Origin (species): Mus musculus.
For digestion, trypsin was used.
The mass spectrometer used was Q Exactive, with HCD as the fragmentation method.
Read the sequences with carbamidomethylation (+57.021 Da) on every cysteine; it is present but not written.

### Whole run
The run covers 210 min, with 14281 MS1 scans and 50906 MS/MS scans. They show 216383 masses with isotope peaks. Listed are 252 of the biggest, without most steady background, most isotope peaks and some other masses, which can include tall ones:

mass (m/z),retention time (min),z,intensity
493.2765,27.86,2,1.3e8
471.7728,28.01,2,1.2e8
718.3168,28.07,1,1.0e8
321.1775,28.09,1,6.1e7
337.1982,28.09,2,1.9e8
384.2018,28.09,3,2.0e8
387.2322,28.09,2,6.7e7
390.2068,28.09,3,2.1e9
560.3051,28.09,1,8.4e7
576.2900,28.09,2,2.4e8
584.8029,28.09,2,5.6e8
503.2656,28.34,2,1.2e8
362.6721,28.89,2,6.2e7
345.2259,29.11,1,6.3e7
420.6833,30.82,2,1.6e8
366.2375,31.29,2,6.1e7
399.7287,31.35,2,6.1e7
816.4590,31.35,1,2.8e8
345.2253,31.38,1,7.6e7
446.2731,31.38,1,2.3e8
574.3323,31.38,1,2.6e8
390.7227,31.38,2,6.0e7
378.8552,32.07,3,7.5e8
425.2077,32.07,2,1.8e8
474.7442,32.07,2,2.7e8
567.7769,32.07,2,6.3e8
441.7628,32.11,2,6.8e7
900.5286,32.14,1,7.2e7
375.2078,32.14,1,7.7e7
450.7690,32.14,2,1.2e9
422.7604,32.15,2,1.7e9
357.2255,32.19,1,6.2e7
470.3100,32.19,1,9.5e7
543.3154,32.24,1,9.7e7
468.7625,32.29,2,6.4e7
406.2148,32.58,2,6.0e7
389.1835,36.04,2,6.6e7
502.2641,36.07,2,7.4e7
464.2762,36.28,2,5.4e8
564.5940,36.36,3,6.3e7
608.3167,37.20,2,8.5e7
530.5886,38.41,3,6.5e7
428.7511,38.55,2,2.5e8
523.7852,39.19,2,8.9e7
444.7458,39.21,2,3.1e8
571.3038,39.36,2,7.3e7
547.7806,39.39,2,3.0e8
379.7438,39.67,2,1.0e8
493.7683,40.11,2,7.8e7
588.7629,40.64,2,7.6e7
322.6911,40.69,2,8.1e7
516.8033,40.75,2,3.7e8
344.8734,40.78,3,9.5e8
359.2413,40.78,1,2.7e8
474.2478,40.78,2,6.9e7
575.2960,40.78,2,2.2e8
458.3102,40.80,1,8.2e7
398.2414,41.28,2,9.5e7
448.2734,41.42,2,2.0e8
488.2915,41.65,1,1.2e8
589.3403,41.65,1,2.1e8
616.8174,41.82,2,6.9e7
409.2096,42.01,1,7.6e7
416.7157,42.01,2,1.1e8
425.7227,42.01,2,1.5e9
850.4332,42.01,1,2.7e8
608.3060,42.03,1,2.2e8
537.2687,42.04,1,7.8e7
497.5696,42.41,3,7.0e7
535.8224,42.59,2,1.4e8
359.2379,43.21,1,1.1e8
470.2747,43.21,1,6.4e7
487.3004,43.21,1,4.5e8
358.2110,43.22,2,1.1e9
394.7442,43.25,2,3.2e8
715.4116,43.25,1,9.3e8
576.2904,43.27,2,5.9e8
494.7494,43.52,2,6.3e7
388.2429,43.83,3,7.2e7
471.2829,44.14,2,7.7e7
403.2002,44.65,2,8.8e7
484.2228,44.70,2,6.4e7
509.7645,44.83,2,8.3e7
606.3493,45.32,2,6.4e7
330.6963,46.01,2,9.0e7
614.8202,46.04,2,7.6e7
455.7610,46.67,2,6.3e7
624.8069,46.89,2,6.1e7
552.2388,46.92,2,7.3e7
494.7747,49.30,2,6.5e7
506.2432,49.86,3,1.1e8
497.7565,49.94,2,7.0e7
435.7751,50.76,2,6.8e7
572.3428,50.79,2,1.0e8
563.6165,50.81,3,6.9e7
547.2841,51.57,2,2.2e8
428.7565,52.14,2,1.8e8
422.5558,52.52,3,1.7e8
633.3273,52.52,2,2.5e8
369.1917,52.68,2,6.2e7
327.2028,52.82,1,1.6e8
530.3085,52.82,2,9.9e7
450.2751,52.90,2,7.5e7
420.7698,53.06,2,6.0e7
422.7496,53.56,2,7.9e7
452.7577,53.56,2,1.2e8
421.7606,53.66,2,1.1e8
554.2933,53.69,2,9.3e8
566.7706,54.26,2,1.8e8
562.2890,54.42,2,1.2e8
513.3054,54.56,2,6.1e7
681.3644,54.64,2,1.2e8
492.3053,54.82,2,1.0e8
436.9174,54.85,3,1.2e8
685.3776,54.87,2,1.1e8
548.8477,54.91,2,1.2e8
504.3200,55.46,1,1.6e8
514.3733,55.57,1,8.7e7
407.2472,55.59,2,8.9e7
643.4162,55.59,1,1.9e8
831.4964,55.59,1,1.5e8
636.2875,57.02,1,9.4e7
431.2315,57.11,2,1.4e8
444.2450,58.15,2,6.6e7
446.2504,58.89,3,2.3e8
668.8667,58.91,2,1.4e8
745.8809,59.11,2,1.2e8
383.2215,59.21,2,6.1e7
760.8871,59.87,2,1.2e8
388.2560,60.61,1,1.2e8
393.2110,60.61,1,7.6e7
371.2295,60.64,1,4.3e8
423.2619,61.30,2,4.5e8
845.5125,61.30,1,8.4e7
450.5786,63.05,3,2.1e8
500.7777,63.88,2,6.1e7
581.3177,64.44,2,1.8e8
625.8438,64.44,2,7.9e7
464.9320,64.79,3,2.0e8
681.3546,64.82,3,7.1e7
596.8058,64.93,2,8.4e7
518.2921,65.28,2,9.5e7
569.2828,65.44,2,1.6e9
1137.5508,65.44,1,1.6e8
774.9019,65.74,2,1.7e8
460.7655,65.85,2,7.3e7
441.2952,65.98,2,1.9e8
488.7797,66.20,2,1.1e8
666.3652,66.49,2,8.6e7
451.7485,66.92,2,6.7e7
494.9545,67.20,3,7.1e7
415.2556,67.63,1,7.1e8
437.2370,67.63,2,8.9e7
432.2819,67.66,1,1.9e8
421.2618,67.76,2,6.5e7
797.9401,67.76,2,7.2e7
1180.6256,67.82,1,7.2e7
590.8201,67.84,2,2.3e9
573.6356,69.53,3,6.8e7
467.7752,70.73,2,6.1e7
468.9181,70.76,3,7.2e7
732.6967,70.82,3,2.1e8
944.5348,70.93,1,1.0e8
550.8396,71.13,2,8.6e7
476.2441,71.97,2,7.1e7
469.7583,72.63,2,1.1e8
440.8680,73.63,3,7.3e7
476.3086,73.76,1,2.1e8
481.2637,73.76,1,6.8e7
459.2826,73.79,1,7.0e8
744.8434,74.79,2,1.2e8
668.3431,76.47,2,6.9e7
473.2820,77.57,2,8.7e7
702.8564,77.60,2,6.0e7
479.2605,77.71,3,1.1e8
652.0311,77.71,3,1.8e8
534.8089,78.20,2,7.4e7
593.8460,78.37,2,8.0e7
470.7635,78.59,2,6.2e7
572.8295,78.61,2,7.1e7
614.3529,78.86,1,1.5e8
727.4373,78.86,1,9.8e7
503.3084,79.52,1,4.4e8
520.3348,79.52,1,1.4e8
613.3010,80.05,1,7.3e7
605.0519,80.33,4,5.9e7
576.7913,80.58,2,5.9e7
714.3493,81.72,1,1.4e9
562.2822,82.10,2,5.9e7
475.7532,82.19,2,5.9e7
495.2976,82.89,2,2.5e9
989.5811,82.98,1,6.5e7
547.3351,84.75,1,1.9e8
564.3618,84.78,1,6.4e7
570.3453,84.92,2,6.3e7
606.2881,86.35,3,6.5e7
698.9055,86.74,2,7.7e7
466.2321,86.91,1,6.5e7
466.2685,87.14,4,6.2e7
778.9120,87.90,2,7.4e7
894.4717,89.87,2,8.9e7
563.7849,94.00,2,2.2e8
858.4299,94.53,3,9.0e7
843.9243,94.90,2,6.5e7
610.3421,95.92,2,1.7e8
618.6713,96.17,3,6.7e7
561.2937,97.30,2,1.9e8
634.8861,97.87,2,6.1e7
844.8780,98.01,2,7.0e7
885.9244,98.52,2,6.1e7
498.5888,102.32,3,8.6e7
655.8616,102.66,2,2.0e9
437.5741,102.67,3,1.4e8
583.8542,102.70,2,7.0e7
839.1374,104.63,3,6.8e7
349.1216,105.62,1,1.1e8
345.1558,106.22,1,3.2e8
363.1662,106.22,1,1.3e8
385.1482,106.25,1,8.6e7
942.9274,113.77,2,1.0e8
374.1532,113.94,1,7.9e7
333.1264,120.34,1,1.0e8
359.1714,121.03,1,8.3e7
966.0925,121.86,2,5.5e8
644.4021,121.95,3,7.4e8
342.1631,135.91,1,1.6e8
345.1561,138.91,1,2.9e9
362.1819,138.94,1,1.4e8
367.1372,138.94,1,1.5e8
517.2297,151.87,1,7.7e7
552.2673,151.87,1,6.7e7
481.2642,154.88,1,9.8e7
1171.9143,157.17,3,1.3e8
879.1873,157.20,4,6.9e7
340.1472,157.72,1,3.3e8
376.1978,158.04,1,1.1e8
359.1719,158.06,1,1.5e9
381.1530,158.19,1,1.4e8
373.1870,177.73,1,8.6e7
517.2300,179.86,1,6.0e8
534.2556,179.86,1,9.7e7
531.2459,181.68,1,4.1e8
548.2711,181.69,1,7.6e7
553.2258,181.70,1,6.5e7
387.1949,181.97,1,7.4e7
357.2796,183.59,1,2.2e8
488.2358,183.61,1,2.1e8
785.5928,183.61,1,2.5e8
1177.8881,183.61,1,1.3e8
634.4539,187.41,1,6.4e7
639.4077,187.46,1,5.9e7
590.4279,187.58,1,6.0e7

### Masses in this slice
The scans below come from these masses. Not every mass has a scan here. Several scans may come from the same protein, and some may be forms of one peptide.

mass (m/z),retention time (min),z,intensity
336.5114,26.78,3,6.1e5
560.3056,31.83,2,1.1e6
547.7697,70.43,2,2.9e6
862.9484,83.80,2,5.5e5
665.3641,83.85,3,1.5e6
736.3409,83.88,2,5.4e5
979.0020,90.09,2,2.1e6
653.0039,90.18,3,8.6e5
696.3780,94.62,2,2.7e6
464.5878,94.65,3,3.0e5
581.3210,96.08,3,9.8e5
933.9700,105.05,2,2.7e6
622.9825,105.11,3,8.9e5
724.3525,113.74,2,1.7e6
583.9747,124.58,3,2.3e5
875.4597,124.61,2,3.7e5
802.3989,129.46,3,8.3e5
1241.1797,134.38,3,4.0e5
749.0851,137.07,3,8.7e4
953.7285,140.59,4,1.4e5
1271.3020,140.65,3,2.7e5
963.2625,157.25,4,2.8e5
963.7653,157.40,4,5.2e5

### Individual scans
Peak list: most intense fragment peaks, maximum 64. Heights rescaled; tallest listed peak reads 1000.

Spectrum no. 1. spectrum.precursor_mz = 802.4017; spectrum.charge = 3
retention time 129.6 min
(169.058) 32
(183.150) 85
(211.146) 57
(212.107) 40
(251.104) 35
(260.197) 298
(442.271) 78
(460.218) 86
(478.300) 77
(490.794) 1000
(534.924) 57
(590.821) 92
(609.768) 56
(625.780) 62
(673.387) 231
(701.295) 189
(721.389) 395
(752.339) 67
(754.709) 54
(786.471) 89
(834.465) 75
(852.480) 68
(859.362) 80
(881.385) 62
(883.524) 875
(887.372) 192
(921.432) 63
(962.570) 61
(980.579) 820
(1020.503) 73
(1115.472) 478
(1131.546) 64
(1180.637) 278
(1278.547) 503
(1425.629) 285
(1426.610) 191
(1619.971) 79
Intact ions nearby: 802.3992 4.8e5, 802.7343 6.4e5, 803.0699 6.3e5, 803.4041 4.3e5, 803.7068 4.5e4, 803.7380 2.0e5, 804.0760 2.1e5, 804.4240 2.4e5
Fragment matches:
internal PL-CO 183.15
internal PL 211.15
y2 260.20
y8++ 442.27
internal PPLAV 478.30
y9++ 490.79
y6 673.39
b6 701.30
y7 786.47
y8 883.52
b7 887.37
y9-H2O 962.57
y9 980.58
b9 1115.47
b10 1278.55
b11 1425.63
Plausible peptides:
1) FSEAEHWLDYFPPLAVQDLK - 0.90

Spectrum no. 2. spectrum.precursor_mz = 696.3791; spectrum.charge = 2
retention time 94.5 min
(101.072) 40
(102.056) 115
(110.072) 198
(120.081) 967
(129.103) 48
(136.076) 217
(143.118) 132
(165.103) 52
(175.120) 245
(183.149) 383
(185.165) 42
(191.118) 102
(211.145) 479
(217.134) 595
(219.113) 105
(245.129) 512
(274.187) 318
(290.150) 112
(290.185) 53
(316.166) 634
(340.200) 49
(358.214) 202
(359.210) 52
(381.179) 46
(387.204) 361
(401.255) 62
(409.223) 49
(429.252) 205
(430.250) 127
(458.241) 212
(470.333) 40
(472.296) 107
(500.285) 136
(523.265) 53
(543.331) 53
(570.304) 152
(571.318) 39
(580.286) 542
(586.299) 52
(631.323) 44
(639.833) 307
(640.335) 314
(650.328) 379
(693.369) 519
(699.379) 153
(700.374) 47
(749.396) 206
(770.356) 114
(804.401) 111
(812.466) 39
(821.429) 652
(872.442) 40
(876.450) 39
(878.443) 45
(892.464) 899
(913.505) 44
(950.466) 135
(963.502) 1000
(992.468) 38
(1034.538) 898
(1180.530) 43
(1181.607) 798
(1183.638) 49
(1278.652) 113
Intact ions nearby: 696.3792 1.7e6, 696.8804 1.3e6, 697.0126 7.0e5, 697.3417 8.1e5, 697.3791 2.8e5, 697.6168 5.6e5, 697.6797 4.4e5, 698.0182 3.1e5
Fragment matches:
imm(Q) 101.07
imm(F) 120.08
y1 175.12
a2 183.15
internal FA-CO 191.12
b2 211.15
internal PF-CO 217.13
internal FA 219.11
internal PF 245.13
internal FAA 290.15
internal PFA 316.17
b3-H2O 340.20
b3 358.21
internal PFAA 387.20
a4 401.26
y3 409.22
b4 429.25
internal PFAAA 458.24
b5 500.29
y4 523.27
a6 543.33
b6 571.32
y5 580.29
internal PFAAAQ 586.30
y12-NH3++ 631.32
y12++ 639.83
y12++ 13C 640.34
y6 693.37
b7 699.38
y7-NH3 804.40
b8 812.47
y7 821.43
y8 892.46
y9 963.50
y10 1034.54
y11 1181.61
y12 1278.65
Plausible peptides:
1) LPFAAAQIGNSFR - 0.99

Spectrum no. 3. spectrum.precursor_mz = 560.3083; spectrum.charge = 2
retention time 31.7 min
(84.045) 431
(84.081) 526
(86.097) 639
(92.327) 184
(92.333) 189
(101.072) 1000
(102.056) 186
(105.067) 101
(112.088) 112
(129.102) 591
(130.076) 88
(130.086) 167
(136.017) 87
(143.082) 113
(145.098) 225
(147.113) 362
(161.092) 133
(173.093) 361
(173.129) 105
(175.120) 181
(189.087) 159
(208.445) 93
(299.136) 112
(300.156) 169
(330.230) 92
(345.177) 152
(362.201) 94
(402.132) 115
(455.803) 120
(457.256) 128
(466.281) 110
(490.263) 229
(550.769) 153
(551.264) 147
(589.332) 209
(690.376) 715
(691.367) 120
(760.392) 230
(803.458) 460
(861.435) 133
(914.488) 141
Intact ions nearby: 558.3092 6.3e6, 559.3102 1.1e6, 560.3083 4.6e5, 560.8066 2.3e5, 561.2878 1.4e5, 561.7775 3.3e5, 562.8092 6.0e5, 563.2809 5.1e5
Fragment matches:
imm(Q-NH3) 84.05
imm(K-NH3) 84.08
imm(L/I) 86.10
imm(Q) 101.07
y1-H2O 129.10
y1-NH3 130.09
y1 147.11
a2 161.09
b2 189.09
b3-H2O 299.14
y3-NH3 345.18
y3 362.20
y8-H2O++ 457.26
y4 490.26
y5 589.33
y6 690.38
y7 803.46
y8-NH3 914.49
Plausible peptides:
1) TSQLTVQQSK - 0.99

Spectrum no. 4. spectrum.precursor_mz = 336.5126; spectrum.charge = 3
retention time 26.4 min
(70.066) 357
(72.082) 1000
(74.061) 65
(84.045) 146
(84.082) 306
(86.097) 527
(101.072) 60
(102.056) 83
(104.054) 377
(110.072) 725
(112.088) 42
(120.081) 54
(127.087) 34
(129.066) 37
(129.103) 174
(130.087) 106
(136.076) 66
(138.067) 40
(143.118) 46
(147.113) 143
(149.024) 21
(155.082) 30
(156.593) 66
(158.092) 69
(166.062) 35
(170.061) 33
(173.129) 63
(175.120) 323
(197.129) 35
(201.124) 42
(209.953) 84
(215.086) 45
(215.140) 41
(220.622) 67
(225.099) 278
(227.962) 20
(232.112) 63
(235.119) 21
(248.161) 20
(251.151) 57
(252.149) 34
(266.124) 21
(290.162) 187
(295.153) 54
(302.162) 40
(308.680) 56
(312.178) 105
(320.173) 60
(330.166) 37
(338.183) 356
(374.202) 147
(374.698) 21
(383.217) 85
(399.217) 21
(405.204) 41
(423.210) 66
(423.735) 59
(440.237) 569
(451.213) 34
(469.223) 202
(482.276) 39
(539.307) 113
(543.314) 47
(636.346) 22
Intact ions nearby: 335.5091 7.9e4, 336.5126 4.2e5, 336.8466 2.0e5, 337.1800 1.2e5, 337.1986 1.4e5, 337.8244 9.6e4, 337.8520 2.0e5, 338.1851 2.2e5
Fragment matches:
imm(V) 72.08
imm(L/I) 86.10
internal GA-CO 101.07
imm(M) 104.05
imm(H) 110.07
imm(R-NH3) 112.09
internal GA 129.07
y2++ 156.59
y1-NH3 158.09
internal SL-CO 173.13
y1 175.12
internal SL 201.12
y4++ 220.62
b2 225.10
b4++ 235.12
internal GAH 266.12
y2-NH3 295.15
y2 312.18
b3-H2O 320.17
b3 338.18
y3 383.22
y4-NH3 423.21
y4 440.24
b4-H2O 451.21
b4 469.22
y5 539.31
Plausible peptides:
1) HSLMVGAHR - 0.99

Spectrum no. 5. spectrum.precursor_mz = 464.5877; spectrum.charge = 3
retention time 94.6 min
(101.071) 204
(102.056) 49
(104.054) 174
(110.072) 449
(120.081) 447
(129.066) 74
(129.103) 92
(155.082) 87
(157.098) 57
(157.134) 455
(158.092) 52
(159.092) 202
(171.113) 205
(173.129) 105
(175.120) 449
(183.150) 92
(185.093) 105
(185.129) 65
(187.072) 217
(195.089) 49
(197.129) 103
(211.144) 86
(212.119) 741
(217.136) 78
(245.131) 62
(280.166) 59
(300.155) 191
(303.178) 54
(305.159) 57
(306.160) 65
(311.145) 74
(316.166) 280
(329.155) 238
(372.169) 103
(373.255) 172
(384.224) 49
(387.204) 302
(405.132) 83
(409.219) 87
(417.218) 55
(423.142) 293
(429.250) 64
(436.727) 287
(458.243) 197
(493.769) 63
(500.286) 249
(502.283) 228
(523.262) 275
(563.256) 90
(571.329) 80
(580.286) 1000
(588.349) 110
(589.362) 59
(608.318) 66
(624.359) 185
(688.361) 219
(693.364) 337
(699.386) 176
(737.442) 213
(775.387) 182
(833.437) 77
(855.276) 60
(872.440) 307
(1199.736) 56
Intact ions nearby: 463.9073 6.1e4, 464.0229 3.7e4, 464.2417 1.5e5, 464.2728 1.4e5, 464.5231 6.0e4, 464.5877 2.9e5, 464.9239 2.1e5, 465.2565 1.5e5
The same neutral mass as scan 2, in a different charge state and at about the same time. The peaks in common include scan 2's b5, b6, b7, y1, y3, y4, y5 and y6.
Fragment matches:
imm(Q) 101.07
imm(F) 120.08
y1-NH3 158.09
y1 175.12
a2 183.15
b2 211.14
y2-NH3 305.16
internal PFA 316.17
internal AAQI 384.22
internal PFAA 387.20
y3 409.22
b4 429.25
internal PFAAA 458.24
b5 500.29
y4 523.26
y5-NH3 563.26
b6 571.33
y5 580.29
y6 693.36
b7 699.39
Plausible peptides:
1) LPFAAAQIGNSFR - 0.99

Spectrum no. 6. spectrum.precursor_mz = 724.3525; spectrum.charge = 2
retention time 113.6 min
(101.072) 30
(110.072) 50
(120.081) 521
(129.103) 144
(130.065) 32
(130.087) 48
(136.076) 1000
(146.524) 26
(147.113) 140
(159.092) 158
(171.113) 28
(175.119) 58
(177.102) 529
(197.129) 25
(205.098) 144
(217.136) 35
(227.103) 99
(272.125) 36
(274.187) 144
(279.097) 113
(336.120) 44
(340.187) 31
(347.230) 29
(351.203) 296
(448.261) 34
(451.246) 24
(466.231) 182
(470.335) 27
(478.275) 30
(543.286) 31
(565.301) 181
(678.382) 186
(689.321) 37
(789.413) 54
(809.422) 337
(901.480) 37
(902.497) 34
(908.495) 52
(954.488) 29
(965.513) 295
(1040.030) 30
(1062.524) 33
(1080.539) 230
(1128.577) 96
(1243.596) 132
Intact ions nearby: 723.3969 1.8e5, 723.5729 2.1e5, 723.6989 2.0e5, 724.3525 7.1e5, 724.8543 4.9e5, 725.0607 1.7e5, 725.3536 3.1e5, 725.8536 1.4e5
Fragment matches:
imm(F) 120.08
y1-H2O 129.10
y1-NH3 130.09
imm(Y) 136.08
y1 147.11
a2 177.10
b2 205.10
internal DGV 272.13
internal YD 279.10
internal YDG 336.12
y3 351.20
y4 466.23
y5 565.30
y6 678.38
y7 809.42
y8 908.50
y9 965.51
y10-H2O 1062.52
y10 1080.54
y11 1243.60
Plausible peptides:
1) GFYDGVMLVDGFK - 0.99

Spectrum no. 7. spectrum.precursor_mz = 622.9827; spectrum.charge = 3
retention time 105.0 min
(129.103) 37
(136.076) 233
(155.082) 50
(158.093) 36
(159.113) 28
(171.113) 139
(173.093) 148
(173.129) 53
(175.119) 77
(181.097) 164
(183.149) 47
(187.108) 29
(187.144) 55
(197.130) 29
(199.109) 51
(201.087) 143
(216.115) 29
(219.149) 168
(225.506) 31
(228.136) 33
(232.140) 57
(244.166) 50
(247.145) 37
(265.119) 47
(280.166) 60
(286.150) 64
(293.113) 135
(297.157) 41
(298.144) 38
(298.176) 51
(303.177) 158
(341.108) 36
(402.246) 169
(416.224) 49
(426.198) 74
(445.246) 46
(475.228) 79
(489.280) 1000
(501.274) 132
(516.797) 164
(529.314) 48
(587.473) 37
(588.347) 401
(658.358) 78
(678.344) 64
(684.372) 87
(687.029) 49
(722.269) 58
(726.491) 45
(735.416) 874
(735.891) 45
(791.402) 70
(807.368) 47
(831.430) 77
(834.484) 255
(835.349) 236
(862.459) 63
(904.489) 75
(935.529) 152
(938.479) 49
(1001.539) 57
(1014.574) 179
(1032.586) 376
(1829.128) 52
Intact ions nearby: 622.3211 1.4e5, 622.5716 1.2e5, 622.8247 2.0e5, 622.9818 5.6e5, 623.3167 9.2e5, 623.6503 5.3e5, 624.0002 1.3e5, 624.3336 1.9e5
Fragment matches:
imm(Y) 136.08
y1-NH3 158.09
internal VS-CO 159.11
internal GI 171.11
a2 173.09
y1 175.12
internal PT-H2O 181.10
internal VS 187.11
internal PT 199.11
b2 201.09
internal VF-CO 219.15
internal VAG 228.14
y2 232.14
internal VF 247.15
internal EY-CO 265.12
internal PTV-H2O 280.17
y3-NH3 286.15
internal EY 293.11
internal PTV 298.18
y3 303.18
y4 402.25
internal PTVF 445.25
y5 489.28
y10++ 516.80
y6 588.35
b7 722.27
y7 735.42
y8 834.48
b8 835.35
y9 935.53
y10-H2O 1014.57
y10 1032.59
Plausible peptides:
1) AEYEGDGIPTVFVSVAGR - 0.99

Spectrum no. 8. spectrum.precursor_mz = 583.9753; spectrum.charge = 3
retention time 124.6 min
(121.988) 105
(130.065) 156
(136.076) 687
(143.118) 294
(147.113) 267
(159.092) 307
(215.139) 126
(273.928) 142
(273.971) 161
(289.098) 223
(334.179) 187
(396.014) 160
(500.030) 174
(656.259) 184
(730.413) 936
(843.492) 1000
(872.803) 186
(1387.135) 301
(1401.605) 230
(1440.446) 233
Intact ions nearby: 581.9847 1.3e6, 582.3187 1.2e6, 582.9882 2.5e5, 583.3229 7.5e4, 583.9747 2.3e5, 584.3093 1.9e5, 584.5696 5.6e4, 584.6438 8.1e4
Fragment matches:
imm(Y) 136.08
a2 143.12
y1 147.11
imm(W) 159.09
internal CQ 289.10
b3 334.18
y6 730.41
y7 843.49
Plausible peptides:
1) GLYWCQVIENNILK - 0.90

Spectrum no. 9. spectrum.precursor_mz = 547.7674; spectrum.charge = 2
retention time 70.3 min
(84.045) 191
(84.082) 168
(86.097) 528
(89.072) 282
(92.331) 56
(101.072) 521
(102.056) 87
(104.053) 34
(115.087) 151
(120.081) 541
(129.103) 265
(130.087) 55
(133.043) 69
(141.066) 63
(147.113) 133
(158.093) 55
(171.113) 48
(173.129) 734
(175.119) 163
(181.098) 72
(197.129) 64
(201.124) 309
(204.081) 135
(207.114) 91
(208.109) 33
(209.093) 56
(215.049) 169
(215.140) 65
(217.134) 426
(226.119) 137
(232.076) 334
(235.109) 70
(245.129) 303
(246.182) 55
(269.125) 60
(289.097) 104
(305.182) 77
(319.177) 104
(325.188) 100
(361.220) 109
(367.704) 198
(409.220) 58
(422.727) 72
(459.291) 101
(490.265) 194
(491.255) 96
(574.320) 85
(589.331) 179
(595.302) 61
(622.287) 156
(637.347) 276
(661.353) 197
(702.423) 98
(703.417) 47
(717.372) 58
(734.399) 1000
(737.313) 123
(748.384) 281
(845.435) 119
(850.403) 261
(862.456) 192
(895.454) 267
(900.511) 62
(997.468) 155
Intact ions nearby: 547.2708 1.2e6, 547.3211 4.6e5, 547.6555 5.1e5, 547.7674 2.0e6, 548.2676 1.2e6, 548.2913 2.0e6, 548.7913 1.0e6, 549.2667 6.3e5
Fragment matches:
imm(E-H2O) 84.05
imm(K-NH3) 84.08
imm(L/I) 86.10
imm(E) 102.06
imm(M) 104.05
imm(F) 120.08
y1-H2O 129.10
y1-NH3 130.09
y1 147.11
a2 217.13
b2 245.13
y3 305.18
y6 622.29
y7 737.31
y8 850.40
y9 997.47
Plausible peptides:
1) PFLDMGEGTK - 0.98

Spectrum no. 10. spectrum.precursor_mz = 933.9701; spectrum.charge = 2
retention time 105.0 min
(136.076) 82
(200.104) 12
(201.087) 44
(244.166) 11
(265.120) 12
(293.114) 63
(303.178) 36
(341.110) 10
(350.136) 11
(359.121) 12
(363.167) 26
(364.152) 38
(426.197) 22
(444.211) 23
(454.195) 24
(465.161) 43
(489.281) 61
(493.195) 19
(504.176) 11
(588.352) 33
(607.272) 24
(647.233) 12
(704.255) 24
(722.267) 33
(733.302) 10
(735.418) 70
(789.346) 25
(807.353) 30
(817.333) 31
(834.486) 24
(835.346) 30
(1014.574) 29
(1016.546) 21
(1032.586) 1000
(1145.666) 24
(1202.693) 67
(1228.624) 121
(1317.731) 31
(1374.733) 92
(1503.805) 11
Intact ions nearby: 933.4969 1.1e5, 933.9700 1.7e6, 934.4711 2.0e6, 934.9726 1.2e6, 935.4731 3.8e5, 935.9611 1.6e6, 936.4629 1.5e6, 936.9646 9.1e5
The same neutral mass as scan 7, in a different charge state and at about the same time. Recurring here: scan 7's b7, b8, y3, y5, y6, y7, y8 and y10.
Fragment matches:
imm(Y) 136.08
b2 201.09
internal EY-CO 265.12
internal EY 293.11
y3 303.18
internal YEG 350.14
internal EGDG 359.12
b3 364.15
internal YEGD 465.16
y5 489.28
b4 493.20
y6 588.35
b6-H2O 647.23
b7-H2O 704.26
b7 722.27
y7 735.42
a8 807.35
b8-H2O 817.33
y8 834.49
b8 835.35
y10-H2O 1014.57
y10 1032.59
y11 1145.67
y12 1202.69
y13 1317.73
y14 1374.73
y15 1503.81
Plausible peptides:
1) AEYEGDGIPTVFVSVAGR - 0.99

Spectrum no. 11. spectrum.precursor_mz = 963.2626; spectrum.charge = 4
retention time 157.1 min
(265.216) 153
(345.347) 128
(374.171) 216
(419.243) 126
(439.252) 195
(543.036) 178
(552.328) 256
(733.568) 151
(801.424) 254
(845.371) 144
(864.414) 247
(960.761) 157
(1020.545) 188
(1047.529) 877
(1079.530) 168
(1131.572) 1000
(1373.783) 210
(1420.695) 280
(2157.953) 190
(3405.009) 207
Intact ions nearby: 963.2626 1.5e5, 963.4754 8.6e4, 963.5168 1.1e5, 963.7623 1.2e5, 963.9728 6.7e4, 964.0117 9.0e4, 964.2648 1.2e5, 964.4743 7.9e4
Fragment matches:
internal PFE 374.17
internal PVLE 439.25
y7 864.41
b9 1047.53
y10 1131.57
b12 1420.70
Plausible peptides:
1) FGIRDDMVLPFEPVPVLEIPGIGNLPAVTVCDELK - 0.60

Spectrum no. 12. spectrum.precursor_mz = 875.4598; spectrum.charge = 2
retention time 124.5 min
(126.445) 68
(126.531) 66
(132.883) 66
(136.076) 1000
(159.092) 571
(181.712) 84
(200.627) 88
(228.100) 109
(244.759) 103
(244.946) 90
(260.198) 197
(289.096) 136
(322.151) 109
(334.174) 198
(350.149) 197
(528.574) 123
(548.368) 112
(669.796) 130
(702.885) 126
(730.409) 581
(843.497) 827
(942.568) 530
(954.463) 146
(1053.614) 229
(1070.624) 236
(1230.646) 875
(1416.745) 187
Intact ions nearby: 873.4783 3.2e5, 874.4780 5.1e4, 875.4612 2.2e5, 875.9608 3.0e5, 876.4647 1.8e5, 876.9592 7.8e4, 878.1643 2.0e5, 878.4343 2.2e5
The same neutral mass as scan 8, at another charge and at about the same time. The peaks in common include that scan's b3, y6 and y7.
Fragment matches:
imm(Y) 136.08
imm(W) 159.09
y2 260.20
internal CQ 289.10
b3 334.17
internal YW 350.15
y6 730.41
y7 843.50
y8 942.57
y9-NH3 1053.61
y9 1070.62
y10 1230.65
y11 1416.75
Plausible peptides:
1) GLYWCQVIENNILK - 0.99

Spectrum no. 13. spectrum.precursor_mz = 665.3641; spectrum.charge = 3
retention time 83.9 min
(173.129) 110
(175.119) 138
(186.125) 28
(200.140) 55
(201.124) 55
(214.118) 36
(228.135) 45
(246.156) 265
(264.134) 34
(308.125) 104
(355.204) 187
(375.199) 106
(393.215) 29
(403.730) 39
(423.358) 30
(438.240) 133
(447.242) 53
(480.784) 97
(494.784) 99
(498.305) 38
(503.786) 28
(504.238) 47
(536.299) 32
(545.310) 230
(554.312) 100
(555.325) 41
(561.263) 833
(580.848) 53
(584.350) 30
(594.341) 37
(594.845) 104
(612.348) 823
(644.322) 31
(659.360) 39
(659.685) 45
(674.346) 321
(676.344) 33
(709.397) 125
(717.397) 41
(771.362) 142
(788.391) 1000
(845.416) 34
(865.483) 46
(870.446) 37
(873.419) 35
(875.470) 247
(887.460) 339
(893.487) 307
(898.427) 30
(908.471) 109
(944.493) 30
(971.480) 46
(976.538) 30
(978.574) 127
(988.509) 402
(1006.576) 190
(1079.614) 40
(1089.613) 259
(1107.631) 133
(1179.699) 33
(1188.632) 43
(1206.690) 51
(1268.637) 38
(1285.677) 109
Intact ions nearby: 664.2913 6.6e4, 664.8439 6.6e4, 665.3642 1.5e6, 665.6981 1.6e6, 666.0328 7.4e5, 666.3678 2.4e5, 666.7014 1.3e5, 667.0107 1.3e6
Fragment matches:
internal SL-CO 173.13
y1 175.12
internal VN-CO 186.13
internal NL-CO 200.14
internal SL 201.12
internal VN 214.12
internal NL 228.14
y2 246.16
b7++ 355.20
y3 375.20
b8++ 403.73
b9-H2O++ 438.24
b9++ 447.24
b10-H2O++ 494.78
b4 498.31
b10++ 503.79
y4 504.24
b11-H2O++ 545.31
b11++ 554.31
b5 555.33
y5 561.26
a6 584.35
b6-H2O 594.34
b12-H2O++ 594.85
b6 612.35
precursor-H2O+++ 659.36
precursor-NH3+++ 659.69
y6 674.35
b7 709.40
y7-NH3 771.36
y7 788.39
b9-H2O 875.47
y8 887.46
b9 893.49
y9-NH3 971.48
a10 978.57
y9 988.51
b10 1006.58
b11-H2O 1089.61
y11 1188.63
b12 1206.69
y12 1285.68
Plausible peptides:
1) LRVEGGPPSLTVNLGEEAR - 0.99

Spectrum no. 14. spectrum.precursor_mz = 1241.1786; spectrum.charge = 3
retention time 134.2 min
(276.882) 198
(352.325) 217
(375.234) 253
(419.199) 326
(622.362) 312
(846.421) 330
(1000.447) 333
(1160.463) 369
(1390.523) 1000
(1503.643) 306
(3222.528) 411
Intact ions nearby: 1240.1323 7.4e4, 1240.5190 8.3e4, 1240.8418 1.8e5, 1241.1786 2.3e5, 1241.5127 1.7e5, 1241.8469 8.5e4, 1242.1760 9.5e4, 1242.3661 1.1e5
Fragment matches:
y3 375.23
b4 419.20
y8 1000.45
y9 1160.46
y11 1390.52
Plausible peptides:
1) FGVDMPDDYEDENLYEGLNLDDCSMYEDISR as its M+2 isotope - 0.55

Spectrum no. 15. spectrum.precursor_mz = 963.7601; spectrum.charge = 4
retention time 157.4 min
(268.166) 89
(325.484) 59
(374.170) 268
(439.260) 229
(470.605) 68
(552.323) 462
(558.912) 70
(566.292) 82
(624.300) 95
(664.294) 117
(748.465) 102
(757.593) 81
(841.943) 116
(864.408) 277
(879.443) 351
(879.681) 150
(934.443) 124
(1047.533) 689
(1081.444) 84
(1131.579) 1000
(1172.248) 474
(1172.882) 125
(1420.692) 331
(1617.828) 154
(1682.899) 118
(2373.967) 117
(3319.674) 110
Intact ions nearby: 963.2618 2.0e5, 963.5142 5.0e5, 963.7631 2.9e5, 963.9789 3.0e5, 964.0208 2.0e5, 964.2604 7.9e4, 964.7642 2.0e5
Fragment matches:
internal IPG 268.17
internal PFE 374.17
y10++ 566.29
y5 664.29
y16++ 841.94
y7 864.41
b8 934.44
b9 1047.53
y10 1131.58
b12 1420.69
y16 1682.90
Plausible peptides:
1) FGIRDDMVLPFEPVPVLEIPGIGNLPAVTVCDELK as its M+2 isotope - 0.50
2) FGIRDDMVLPFEPVPVLEIPGIGN(deam)LPAVTVCDELK as its M+1 isotope - 0.10
The 1 Da shift has two readings: isotope or deamidation.

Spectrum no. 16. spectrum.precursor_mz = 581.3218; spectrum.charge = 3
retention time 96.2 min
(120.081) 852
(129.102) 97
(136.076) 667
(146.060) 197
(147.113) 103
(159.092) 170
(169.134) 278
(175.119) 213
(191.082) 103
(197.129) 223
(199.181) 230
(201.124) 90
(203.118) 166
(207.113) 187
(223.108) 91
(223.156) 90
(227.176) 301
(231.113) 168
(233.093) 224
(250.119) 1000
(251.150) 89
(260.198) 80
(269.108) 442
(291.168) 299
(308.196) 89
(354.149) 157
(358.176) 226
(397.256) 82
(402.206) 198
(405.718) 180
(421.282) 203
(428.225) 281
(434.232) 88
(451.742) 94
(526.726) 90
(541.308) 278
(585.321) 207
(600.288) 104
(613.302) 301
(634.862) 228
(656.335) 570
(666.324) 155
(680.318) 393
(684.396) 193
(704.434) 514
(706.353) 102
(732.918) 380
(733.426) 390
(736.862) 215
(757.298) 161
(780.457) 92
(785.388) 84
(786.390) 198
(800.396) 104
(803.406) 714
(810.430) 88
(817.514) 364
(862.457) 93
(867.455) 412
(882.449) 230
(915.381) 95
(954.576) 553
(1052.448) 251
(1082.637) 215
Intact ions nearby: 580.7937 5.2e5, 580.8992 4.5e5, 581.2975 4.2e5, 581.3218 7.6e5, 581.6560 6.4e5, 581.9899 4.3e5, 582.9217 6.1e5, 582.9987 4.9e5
Fragment matches:
imm(Y) 136.08
imm(W) 159.09
y1 175.12
a2 250.12
y10++ 634.86
y11++ 684.40
y6 704.43
y12++ 732.92
y12++ 13C 733.43
y7 817.51
y8 954.58
y9 1082.64
Plausible peptides:
1) NYPVWQHITLTTLR - 0.99

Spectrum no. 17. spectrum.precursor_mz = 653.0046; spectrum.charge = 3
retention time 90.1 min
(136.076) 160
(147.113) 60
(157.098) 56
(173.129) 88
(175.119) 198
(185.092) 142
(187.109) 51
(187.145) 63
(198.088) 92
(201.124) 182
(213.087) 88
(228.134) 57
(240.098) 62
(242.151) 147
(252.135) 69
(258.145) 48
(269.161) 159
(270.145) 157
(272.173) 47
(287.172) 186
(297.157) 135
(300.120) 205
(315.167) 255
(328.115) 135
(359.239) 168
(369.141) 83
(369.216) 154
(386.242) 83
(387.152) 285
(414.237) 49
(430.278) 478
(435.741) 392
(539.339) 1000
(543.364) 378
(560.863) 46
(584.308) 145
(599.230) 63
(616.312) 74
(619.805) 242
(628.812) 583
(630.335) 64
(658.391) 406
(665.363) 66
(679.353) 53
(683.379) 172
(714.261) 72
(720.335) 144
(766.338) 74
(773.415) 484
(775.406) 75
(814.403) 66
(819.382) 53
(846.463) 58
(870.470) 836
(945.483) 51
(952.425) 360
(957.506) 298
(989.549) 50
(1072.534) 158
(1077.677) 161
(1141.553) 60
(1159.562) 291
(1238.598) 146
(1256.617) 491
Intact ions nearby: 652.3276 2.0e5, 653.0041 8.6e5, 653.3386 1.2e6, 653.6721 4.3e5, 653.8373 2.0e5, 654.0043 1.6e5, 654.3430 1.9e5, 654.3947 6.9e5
Fragment matches:
internal GV 157.10
internal VT-CO 173.13
y1 175.12
internal PS 185.09
internal SV 187.11
b3-H2O 198.09
internal VT 201.12
internal PD 213.09
internal TGV 258.15
a4 287.17
b4-H2O 297.16
internal PSD 300.12
b4 315.17
internal PDD 328.12
y3 359.24
a5 386.24
internal PSDS 387.15
b5 414.24
y4 430.28
y8++ 435.74
y5 543.36
b7-H2O 584.31
internal PSDSPD 599.23
y12-H2O++ 619.81
y12++ 628.81
y6 658.39
b8-H2O 683.38
y7 773.42
y8 870.47
y9 957.51
y10 1072.53
y11-H2O 1141.55
y11 1159.56
y12-H2O 1238.60
y12 1256.62
Plausible peptides:
1) GTGVVTSVPSDSPDDLAALR - 0.99

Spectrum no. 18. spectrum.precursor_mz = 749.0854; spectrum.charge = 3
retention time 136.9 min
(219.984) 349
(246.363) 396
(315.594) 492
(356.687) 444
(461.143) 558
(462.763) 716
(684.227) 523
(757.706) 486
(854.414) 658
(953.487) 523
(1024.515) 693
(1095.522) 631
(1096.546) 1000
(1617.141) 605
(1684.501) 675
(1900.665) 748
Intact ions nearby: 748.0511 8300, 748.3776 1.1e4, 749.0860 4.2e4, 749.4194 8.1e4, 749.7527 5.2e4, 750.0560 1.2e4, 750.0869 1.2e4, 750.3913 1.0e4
Fragment matches:
y7 854.41
y8 953.49
y9 1024.52
Plausible peptides:
1) IIPAVASTNAVIAAVCATEVFK - 0.60

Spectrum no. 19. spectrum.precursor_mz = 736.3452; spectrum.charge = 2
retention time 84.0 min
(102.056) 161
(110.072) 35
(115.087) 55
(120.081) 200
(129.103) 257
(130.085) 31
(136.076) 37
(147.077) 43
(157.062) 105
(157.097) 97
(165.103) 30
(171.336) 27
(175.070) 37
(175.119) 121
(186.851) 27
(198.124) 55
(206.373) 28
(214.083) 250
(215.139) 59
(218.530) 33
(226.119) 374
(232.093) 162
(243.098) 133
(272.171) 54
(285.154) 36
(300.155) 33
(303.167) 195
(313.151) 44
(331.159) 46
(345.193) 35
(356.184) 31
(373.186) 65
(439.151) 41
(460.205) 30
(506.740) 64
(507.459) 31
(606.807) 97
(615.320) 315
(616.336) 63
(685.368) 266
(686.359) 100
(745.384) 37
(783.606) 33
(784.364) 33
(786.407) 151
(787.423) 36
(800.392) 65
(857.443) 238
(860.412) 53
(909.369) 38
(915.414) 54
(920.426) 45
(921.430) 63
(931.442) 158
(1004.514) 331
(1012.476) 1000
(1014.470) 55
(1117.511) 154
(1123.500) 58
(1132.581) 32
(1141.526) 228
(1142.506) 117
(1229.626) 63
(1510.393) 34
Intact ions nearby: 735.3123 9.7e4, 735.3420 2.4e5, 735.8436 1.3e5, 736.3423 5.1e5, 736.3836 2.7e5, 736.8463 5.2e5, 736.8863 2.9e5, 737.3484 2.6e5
Fragment matches:
imm(E) 102.06
imm(F) 120.08
internal GV-CO 129.10
imm(Y) 136.08
a2 147.08
b2-H2O 157.06
internal GV 157.10
b2 175.07
y1 175.12
b3-H2O 214.08
b3 232.09
a4 303.17
b4-H2O 313.15
b4 331.16
b5 460.21
y8++ 506.74
y5 685.37
y6 800.39
y7 915.41
y8 1012.48
y9-H2O 1123.50
y9 1141.53
Plausible peptides:
1) SSGVEPDDYFLSR - 0.99
Apparently also in the isolation window: ELPQFATGENLPR, 2+, precursor 736.38. Ions: y2 272.17, y7 786.41, y8 857.44, y9 1004.51, y10 1132.58, y11 1229.63

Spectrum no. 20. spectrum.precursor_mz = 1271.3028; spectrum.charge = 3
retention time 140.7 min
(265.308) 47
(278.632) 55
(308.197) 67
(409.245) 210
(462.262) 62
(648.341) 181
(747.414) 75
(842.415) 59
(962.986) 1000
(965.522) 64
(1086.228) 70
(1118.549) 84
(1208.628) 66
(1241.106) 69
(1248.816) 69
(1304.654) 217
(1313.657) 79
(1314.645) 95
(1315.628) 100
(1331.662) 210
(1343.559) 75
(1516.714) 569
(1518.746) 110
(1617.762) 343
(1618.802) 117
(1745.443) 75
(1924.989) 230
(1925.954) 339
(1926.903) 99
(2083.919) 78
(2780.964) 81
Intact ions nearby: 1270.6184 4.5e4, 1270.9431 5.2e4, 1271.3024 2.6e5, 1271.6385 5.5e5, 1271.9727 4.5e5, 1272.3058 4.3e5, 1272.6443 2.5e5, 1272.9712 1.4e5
Fragment matches:
internal PPI 308.20
internal PPIT 409.25
y4 462.26
y5 648.34
y6 747.41
y17++ 962.99
y10 1118.55
y22++ 1241.11
y11 1304.65
b14-H2O 1313.66
b14-NH3 1314.65
b14 1331.66
y13 1516.71
y14 1617.76
y17 1924.99
Plausible peptides:
1) SNGLGPVLSGNTAYPVISCPPITPDWGAQDVWSSLR - 0.90

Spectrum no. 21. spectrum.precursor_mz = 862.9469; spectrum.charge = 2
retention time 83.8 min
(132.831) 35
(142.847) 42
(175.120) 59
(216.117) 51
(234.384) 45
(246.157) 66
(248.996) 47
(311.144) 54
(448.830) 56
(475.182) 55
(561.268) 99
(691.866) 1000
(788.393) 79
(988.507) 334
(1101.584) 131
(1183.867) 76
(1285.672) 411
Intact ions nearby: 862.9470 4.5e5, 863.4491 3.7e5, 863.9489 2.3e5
Relative to scan 13, this peptide measures about 269.19 Da lighter. Recurring here: that scan's y1, y2, y5, y7, y9 and y12.
Fragment matches:
y1 175.12
y2 246.16
y5 561.27
y13++ 691.87
y7 788.39
y9 988.51
y10 1101.58
y12 1285.67
Plausible peptides:
1) VEGGPPSLTVNLGEEAR - 0.99

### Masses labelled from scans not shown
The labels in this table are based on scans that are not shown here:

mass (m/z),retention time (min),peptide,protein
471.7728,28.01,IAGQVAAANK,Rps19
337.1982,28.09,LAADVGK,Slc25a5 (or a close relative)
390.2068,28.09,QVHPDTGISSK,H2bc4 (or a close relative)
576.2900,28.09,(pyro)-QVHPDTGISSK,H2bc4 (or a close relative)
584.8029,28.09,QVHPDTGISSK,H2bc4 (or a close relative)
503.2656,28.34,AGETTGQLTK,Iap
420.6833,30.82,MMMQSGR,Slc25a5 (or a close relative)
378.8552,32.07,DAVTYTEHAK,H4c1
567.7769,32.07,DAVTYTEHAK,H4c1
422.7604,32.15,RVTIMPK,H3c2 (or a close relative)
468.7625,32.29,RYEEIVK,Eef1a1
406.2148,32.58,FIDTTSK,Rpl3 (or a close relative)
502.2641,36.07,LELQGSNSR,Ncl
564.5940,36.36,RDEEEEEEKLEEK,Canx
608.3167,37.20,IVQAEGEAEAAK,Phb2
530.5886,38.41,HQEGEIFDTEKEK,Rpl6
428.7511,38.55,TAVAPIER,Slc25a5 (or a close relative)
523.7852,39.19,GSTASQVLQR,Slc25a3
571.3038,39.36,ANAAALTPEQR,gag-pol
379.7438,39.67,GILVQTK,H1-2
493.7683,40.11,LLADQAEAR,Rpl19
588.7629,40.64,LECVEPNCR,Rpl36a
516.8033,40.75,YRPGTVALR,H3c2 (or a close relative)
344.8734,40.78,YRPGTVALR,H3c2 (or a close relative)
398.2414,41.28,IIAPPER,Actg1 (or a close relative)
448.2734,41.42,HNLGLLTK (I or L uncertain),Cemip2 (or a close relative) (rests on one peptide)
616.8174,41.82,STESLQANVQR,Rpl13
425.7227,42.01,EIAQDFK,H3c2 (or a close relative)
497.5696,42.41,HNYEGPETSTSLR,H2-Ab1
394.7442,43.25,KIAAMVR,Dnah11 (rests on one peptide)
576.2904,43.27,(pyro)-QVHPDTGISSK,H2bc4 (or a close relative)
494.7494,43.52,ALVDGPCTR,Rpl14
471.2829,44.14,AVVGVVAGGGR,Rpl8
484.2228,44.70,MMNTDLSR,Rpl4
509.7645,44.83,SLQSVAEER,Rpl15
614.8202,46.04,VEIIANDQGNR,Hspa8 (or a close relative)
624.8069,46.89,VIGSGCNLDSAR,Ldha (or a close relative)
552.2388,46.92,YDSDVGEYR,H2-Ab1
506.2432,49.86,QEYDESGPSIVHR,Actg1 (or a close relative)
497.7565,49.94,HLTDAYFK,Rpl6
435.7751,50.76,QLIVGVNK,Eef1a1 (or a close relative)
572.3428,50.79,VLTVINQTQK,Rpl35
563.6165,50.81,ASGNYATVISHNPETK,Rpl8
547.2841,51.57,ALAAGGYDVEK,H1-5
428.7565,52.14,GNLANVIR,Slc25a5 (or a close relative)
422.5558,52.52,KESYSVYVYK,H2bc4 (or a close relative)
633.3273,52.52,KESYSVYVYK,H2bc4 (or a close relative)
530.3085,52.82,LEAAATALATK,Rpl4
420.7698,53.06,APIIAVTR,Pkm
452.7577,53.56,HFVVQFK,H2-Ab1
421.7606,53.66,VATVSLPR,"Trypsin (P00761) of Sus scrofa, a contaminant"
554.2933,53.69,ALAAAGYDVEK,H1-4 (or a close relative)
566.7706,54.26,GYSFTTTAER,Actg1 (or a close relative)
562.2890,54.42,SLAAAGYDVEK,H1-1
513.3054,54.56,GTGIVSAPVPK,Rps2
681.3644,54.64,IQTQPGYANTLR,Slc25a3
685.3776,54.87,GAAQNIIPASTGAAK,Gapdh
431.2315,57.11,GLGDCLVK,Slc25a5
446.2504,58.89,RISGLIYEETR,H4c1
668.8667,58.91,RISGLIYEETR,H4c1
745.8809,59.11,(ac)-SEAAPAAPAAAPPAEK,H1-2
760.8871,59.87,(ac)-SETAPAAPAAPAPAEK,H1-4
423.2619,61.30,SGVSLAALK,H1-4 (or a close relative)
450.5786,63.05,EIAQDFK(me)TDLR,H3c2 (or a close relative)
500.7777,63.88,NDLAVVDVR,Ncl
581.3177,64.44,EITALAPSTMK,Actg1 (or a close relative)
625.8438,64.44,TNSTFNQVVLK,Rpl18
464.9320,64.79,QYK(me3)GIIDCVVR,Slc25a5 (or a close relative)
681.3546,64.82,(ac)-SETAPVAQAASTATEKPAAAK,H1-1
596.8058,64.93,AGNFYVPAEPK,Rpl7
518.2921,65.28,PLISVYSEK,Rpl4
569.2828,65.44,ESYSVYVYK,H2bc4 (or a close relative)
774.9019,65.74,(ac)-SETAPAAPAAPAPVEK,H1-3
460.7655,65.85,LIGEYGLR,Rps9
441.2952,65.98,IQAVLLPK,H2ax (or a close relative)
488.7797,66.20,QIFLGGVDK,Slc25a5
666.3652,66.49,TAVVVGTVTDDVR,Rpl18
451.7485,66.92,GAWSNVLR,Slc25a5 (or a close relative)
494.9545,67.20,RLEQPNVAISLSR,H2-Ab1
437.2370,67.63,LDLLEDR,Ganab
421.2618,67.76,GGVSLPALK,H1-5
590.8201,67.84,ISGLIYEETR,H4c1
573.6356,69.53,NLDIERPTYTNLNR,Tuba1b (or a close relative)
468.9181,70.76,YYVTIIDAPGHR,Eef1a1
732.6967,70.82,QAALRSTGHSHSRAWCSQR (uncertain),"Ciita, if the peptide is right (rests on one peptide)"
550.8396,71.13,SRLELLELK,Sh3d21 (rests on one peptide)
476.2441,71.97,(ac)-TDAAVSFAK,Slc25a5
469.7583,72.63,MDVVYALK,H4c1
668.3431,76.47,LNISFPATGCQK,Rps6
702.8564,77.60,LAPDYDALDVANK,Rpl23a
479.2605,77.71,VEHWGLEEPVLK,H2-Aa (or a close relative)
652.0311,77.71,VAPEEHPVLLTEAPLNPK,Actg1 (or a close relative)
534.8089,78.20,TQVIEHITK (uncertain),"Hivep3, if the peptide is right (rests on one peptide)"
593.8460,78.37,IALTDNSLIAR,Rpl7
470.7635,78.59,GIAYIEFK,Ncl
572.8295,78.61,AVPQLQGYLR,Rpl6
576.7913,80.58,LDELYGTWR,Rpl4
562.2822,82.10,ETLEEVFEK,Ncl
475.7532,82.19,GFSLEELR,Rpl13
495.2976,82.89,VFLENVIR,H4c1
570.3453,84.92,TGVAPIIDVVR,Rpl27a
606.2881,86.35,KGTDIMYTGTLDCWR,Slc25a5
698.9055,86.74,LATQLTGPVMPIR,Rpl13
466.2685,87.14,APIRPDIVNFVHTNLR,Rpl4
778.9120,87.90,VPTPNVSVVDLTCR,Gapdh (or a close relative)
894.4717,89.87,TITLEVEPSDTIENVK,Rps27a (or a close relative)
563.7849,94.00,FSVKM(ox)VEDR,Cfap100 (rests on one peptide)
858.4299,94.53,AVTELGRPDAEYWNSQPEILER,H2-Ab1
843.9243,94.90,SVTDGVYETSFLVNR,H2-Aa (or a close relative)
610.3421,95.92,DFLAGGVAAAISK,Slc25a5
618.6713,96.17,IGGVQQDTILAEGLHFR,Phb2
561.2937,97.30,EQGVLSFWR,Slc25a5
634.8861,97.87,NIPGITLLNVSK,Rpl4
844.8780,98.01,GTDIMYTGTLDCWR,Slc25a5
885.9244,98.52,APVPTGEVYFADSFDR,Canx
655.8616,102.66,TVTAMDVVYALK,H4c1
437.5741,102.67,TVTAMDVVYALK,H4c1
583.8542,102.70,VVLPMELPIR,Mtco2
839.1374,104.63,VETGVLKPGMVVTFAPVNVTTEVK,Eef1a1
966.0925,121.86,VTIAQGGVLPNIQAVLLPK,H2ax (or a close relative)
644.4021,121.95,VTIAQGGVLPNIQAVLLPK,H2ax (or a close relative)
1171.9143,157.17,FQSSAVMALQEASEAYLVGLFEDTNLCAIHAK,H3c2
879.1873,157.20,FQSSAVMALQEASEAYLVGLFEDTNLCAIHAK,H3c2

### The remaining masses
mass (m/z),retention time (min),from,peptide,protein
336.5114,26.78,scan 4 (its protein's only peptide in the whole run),HSLMVGAHR,Tcf4 (rests on one peptide)
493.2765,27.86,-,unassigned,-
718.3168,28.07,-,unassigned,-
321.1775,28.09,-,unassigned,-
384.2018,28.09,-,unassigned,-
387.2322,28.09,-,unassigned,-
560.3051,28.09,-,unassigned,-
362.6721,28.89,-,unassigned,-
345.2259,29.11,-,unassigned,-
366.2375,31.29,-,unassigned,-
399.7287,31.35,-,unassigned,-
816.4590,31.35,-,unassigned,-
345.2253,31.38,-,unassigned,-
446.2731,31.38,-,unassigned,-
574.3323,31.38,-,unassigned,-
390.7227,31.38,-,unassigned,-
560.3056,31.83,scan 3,TSQLTVQQSK,Zc3h11a
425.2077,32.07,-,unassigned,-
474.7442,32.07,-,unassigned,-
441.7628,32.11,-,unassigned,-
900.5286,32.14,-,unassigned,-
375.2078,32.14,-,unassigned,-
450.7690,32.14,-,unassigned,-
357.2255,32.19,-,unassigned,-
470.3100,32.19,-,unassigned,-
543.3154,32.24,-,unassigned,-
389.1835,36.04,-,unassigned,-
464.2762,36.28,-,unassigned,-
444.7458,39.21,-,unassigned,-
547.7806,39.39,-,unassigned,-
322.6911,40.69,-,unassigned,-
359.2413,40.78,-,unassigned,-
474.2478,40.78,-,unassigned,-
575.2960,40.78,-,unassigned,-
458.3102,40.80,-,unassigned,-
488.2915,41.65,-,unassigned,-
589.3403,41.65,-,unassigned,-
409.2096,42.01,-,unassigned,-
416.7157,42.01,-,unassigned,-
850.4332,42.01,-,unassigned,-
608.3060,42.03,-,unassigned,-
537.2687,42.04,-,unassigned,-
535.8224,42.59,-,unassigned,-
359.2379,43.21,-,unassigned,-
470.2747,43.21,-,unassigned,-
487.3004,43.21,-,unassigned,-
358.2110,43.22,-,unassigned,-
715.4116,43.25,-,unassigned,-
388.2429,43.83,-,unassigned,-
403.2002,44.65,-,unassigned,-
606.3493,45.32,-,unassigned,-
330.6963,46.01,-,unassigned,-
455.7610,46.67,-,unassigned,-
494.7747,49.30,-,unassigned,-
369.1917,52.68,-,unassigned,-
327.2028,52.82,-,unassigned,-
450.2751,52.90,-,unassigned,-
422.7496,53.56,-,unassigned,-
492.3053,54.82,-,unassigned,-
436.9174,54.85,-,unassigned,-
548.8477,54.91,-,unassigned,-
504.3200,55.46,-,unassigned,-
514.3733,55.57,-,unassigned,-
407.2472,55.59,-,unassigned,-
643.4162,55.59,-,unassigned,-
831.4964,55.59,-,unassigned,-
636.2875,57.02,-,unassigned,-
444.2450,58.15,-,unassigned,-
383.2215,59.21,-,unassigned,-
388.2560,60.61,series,"likely a PEG-type polymer or detergent, in a series 44.026 Da apart in neutral mass",-
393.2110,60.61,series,"likely a PEG-type polymer or detergent, in a series 44.026 Da apart in neutral mass",-
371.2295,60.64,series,"likely a PEG-type polymer or detergent, in a series 44.026 Da apart in neutral mass",-
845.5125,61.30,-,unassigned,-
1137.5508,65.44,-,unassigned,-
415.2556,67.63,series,"likely a PEG-type polymer or detergent, in a series 44.026 Da apart in neutral mass",-
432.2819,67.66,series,"likely a PEG-type polymer or detergent, in a series 44.026 Da apart in neutral mass",-
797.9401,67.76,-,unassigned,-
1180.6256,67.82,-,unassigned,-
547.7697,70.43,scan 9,PFLDMGEGTK,Cd79a
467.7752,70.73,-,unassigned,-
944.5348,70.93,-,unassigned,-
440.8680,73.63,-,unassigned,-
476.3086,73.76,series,"likely a PEG-type polymer or detergent, in a series 44.026 Da apart in neutral mass",-
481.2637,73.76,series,"likely a PEG-type polymer or detergent, in a series 44.026 Da apart in neutral mass",-
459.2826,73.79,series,"likely a PEG-type polymer or detergent, in a series 44.026 Da apart in neutral mass",-
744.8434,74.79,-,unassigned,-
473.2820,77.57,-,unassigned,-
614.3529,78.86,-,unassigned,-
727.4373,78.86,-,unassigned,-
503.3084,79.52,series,"likely a PEG-type polymer or detergent, in a series 44.026 Da apart in neutral mass",-
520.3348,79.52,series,"likely a PEG-type polymer or detergent, in a series 44.026 Da apart in neutral mass",-
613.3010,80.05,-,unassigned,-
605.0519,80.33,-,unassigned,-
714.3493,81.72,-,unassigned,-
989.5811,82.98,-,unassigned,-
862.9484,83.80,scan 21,VEGGPPSLTVNLGEEAR,Cd79a
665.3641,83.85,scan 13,LRVEGGPPSLTVNLGEEAR,Cd79a
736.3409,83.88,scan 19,SSGVEPDDYFLSR,Exog
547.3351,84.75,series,"likely a PEG-type polymer or detergent, in a series 44.026 Da apart in neutral mass",-
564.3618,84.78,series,"likely a PEG-type polymer or detergent, in a series 44.026 Da apart in neutral mass",-
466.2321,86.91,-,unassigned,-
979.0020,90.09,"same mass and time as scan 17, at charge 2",GTGVVTSVPSDSPDDLAALR,Lars1
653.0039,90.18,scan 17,GTGVVTSVPSDSPDDLAALR,Lars1
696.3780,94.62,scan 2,LPFAAAQIGNSFR,Gars1
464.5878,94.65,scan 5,LPFAAAQIGNSFR,Gars1
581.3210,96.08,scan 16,NYPVWQHITLTTLR,Lars1
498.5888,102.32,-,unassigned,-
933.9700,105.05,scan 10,AEYEGDGIPTVFVSVAGR,Paics
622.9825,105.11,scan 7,AEYEGDGIPTVFVSVAGR,Paics
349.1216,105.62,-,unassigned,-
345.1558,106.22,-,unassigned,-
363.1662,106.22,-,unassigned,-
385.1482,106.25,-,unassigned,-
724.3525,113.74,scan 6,GFYDGVMLVDGFK,Lars1
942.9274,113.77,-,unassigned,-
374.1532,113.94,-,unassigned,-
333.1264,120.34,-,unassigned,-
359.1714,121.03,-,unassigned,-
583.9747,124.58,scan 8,GLYWCQVIENNILK,Cd79a
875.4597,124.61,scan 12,GLYWCQVIENNILK,Cd79a
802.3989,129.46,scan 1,FSEAEHWLDYFPPLAVQDLK,Lars1
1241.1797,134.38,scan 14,FGVDMPDDYEDENLYEGLNLDDCSMYEDISR as its M+2 isotope (uncertain),"Cd79a, if the peptide is right"
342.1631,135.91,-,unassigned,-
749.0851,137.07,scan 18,IIPAVASTNAVIAAVCATEVFK (uncertain),"Uba3, if the peptide is right"
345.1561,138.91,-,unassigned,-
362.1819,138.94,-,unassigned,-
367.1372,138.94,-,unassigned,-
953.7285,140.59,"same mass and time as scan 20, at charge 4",SNGLGPVLSGNTAYPVISCPPITPDWGAQDVWSSLR,Paics
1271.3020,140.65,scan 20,SNGLGPVLSGNTAYPVISCPPITPDWGAQDVWSSLR,Paics
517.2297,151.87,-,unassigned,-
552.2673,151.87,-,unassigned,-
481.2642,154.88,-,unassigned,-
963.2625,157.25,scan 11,FGIRDDMVLPFEPVPVLEIPGIGNLPAVTVCDELK (uncertain),"Lars1, if the peptide is right"
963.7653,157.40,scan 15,FGIRDDMVLPFEPVPVLEIPGIGNLPAVTVCDELK as its M+2 isotope (only a guess),"Lars1, if the peptide is right"
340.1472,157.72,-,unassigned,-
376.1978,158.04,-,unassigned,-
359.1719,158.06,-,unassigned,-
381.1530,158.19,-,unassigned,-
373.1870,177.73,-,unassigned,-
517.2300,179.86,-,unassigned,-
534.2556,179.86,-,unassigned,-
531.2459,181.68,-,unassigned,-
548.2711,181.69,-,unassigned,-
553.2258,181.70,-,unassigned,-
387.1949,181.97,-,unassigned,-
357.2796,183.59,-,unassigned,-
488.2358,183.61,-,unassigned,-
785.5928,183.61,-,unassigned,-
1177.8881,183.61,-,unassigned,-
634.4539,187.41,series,"likely a PEG-type polymer or detergent, in a series 44.026 Da apart in neutral mass",-
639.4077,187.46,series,"likely a PEG-type polymer or detergent, in a series 44.026 Da apart in neutral mass",-
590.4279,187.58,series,"likely a PEG-type polymer or detergent, in a series 44.026 Da apart in neutral mass",-

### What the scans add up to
- Scans 1, 6, 16 and 17: 4 peptides of Leucine--tRNA ligase, cytoplasmic (Lars1, Q8BMJ2). These scans cover residues 176-195, 387-406, 473-485 and 945-958 of its 1178 residues. Scans 11 and 15 may belong here too.
- Scans 7, 10 and 20: 2 peptides of Bifunctional phosphoribosylaminoimidazole carboxylase/phosphoribosylaminoimidazole succinocarboxamide synthetase (Paics, Q9DCL9). These scans cover residues 314-367 of its 425 residues.
- Scans 8, 9, 12, 13 and 21: 4 peptides of B-cell antigen receptor complex-associated protein alpha chain (Cd79a, P11911). These scans cover residues 29-47, 97-110 and 126-135 of its 220 residues. Scan 14 may belong here too.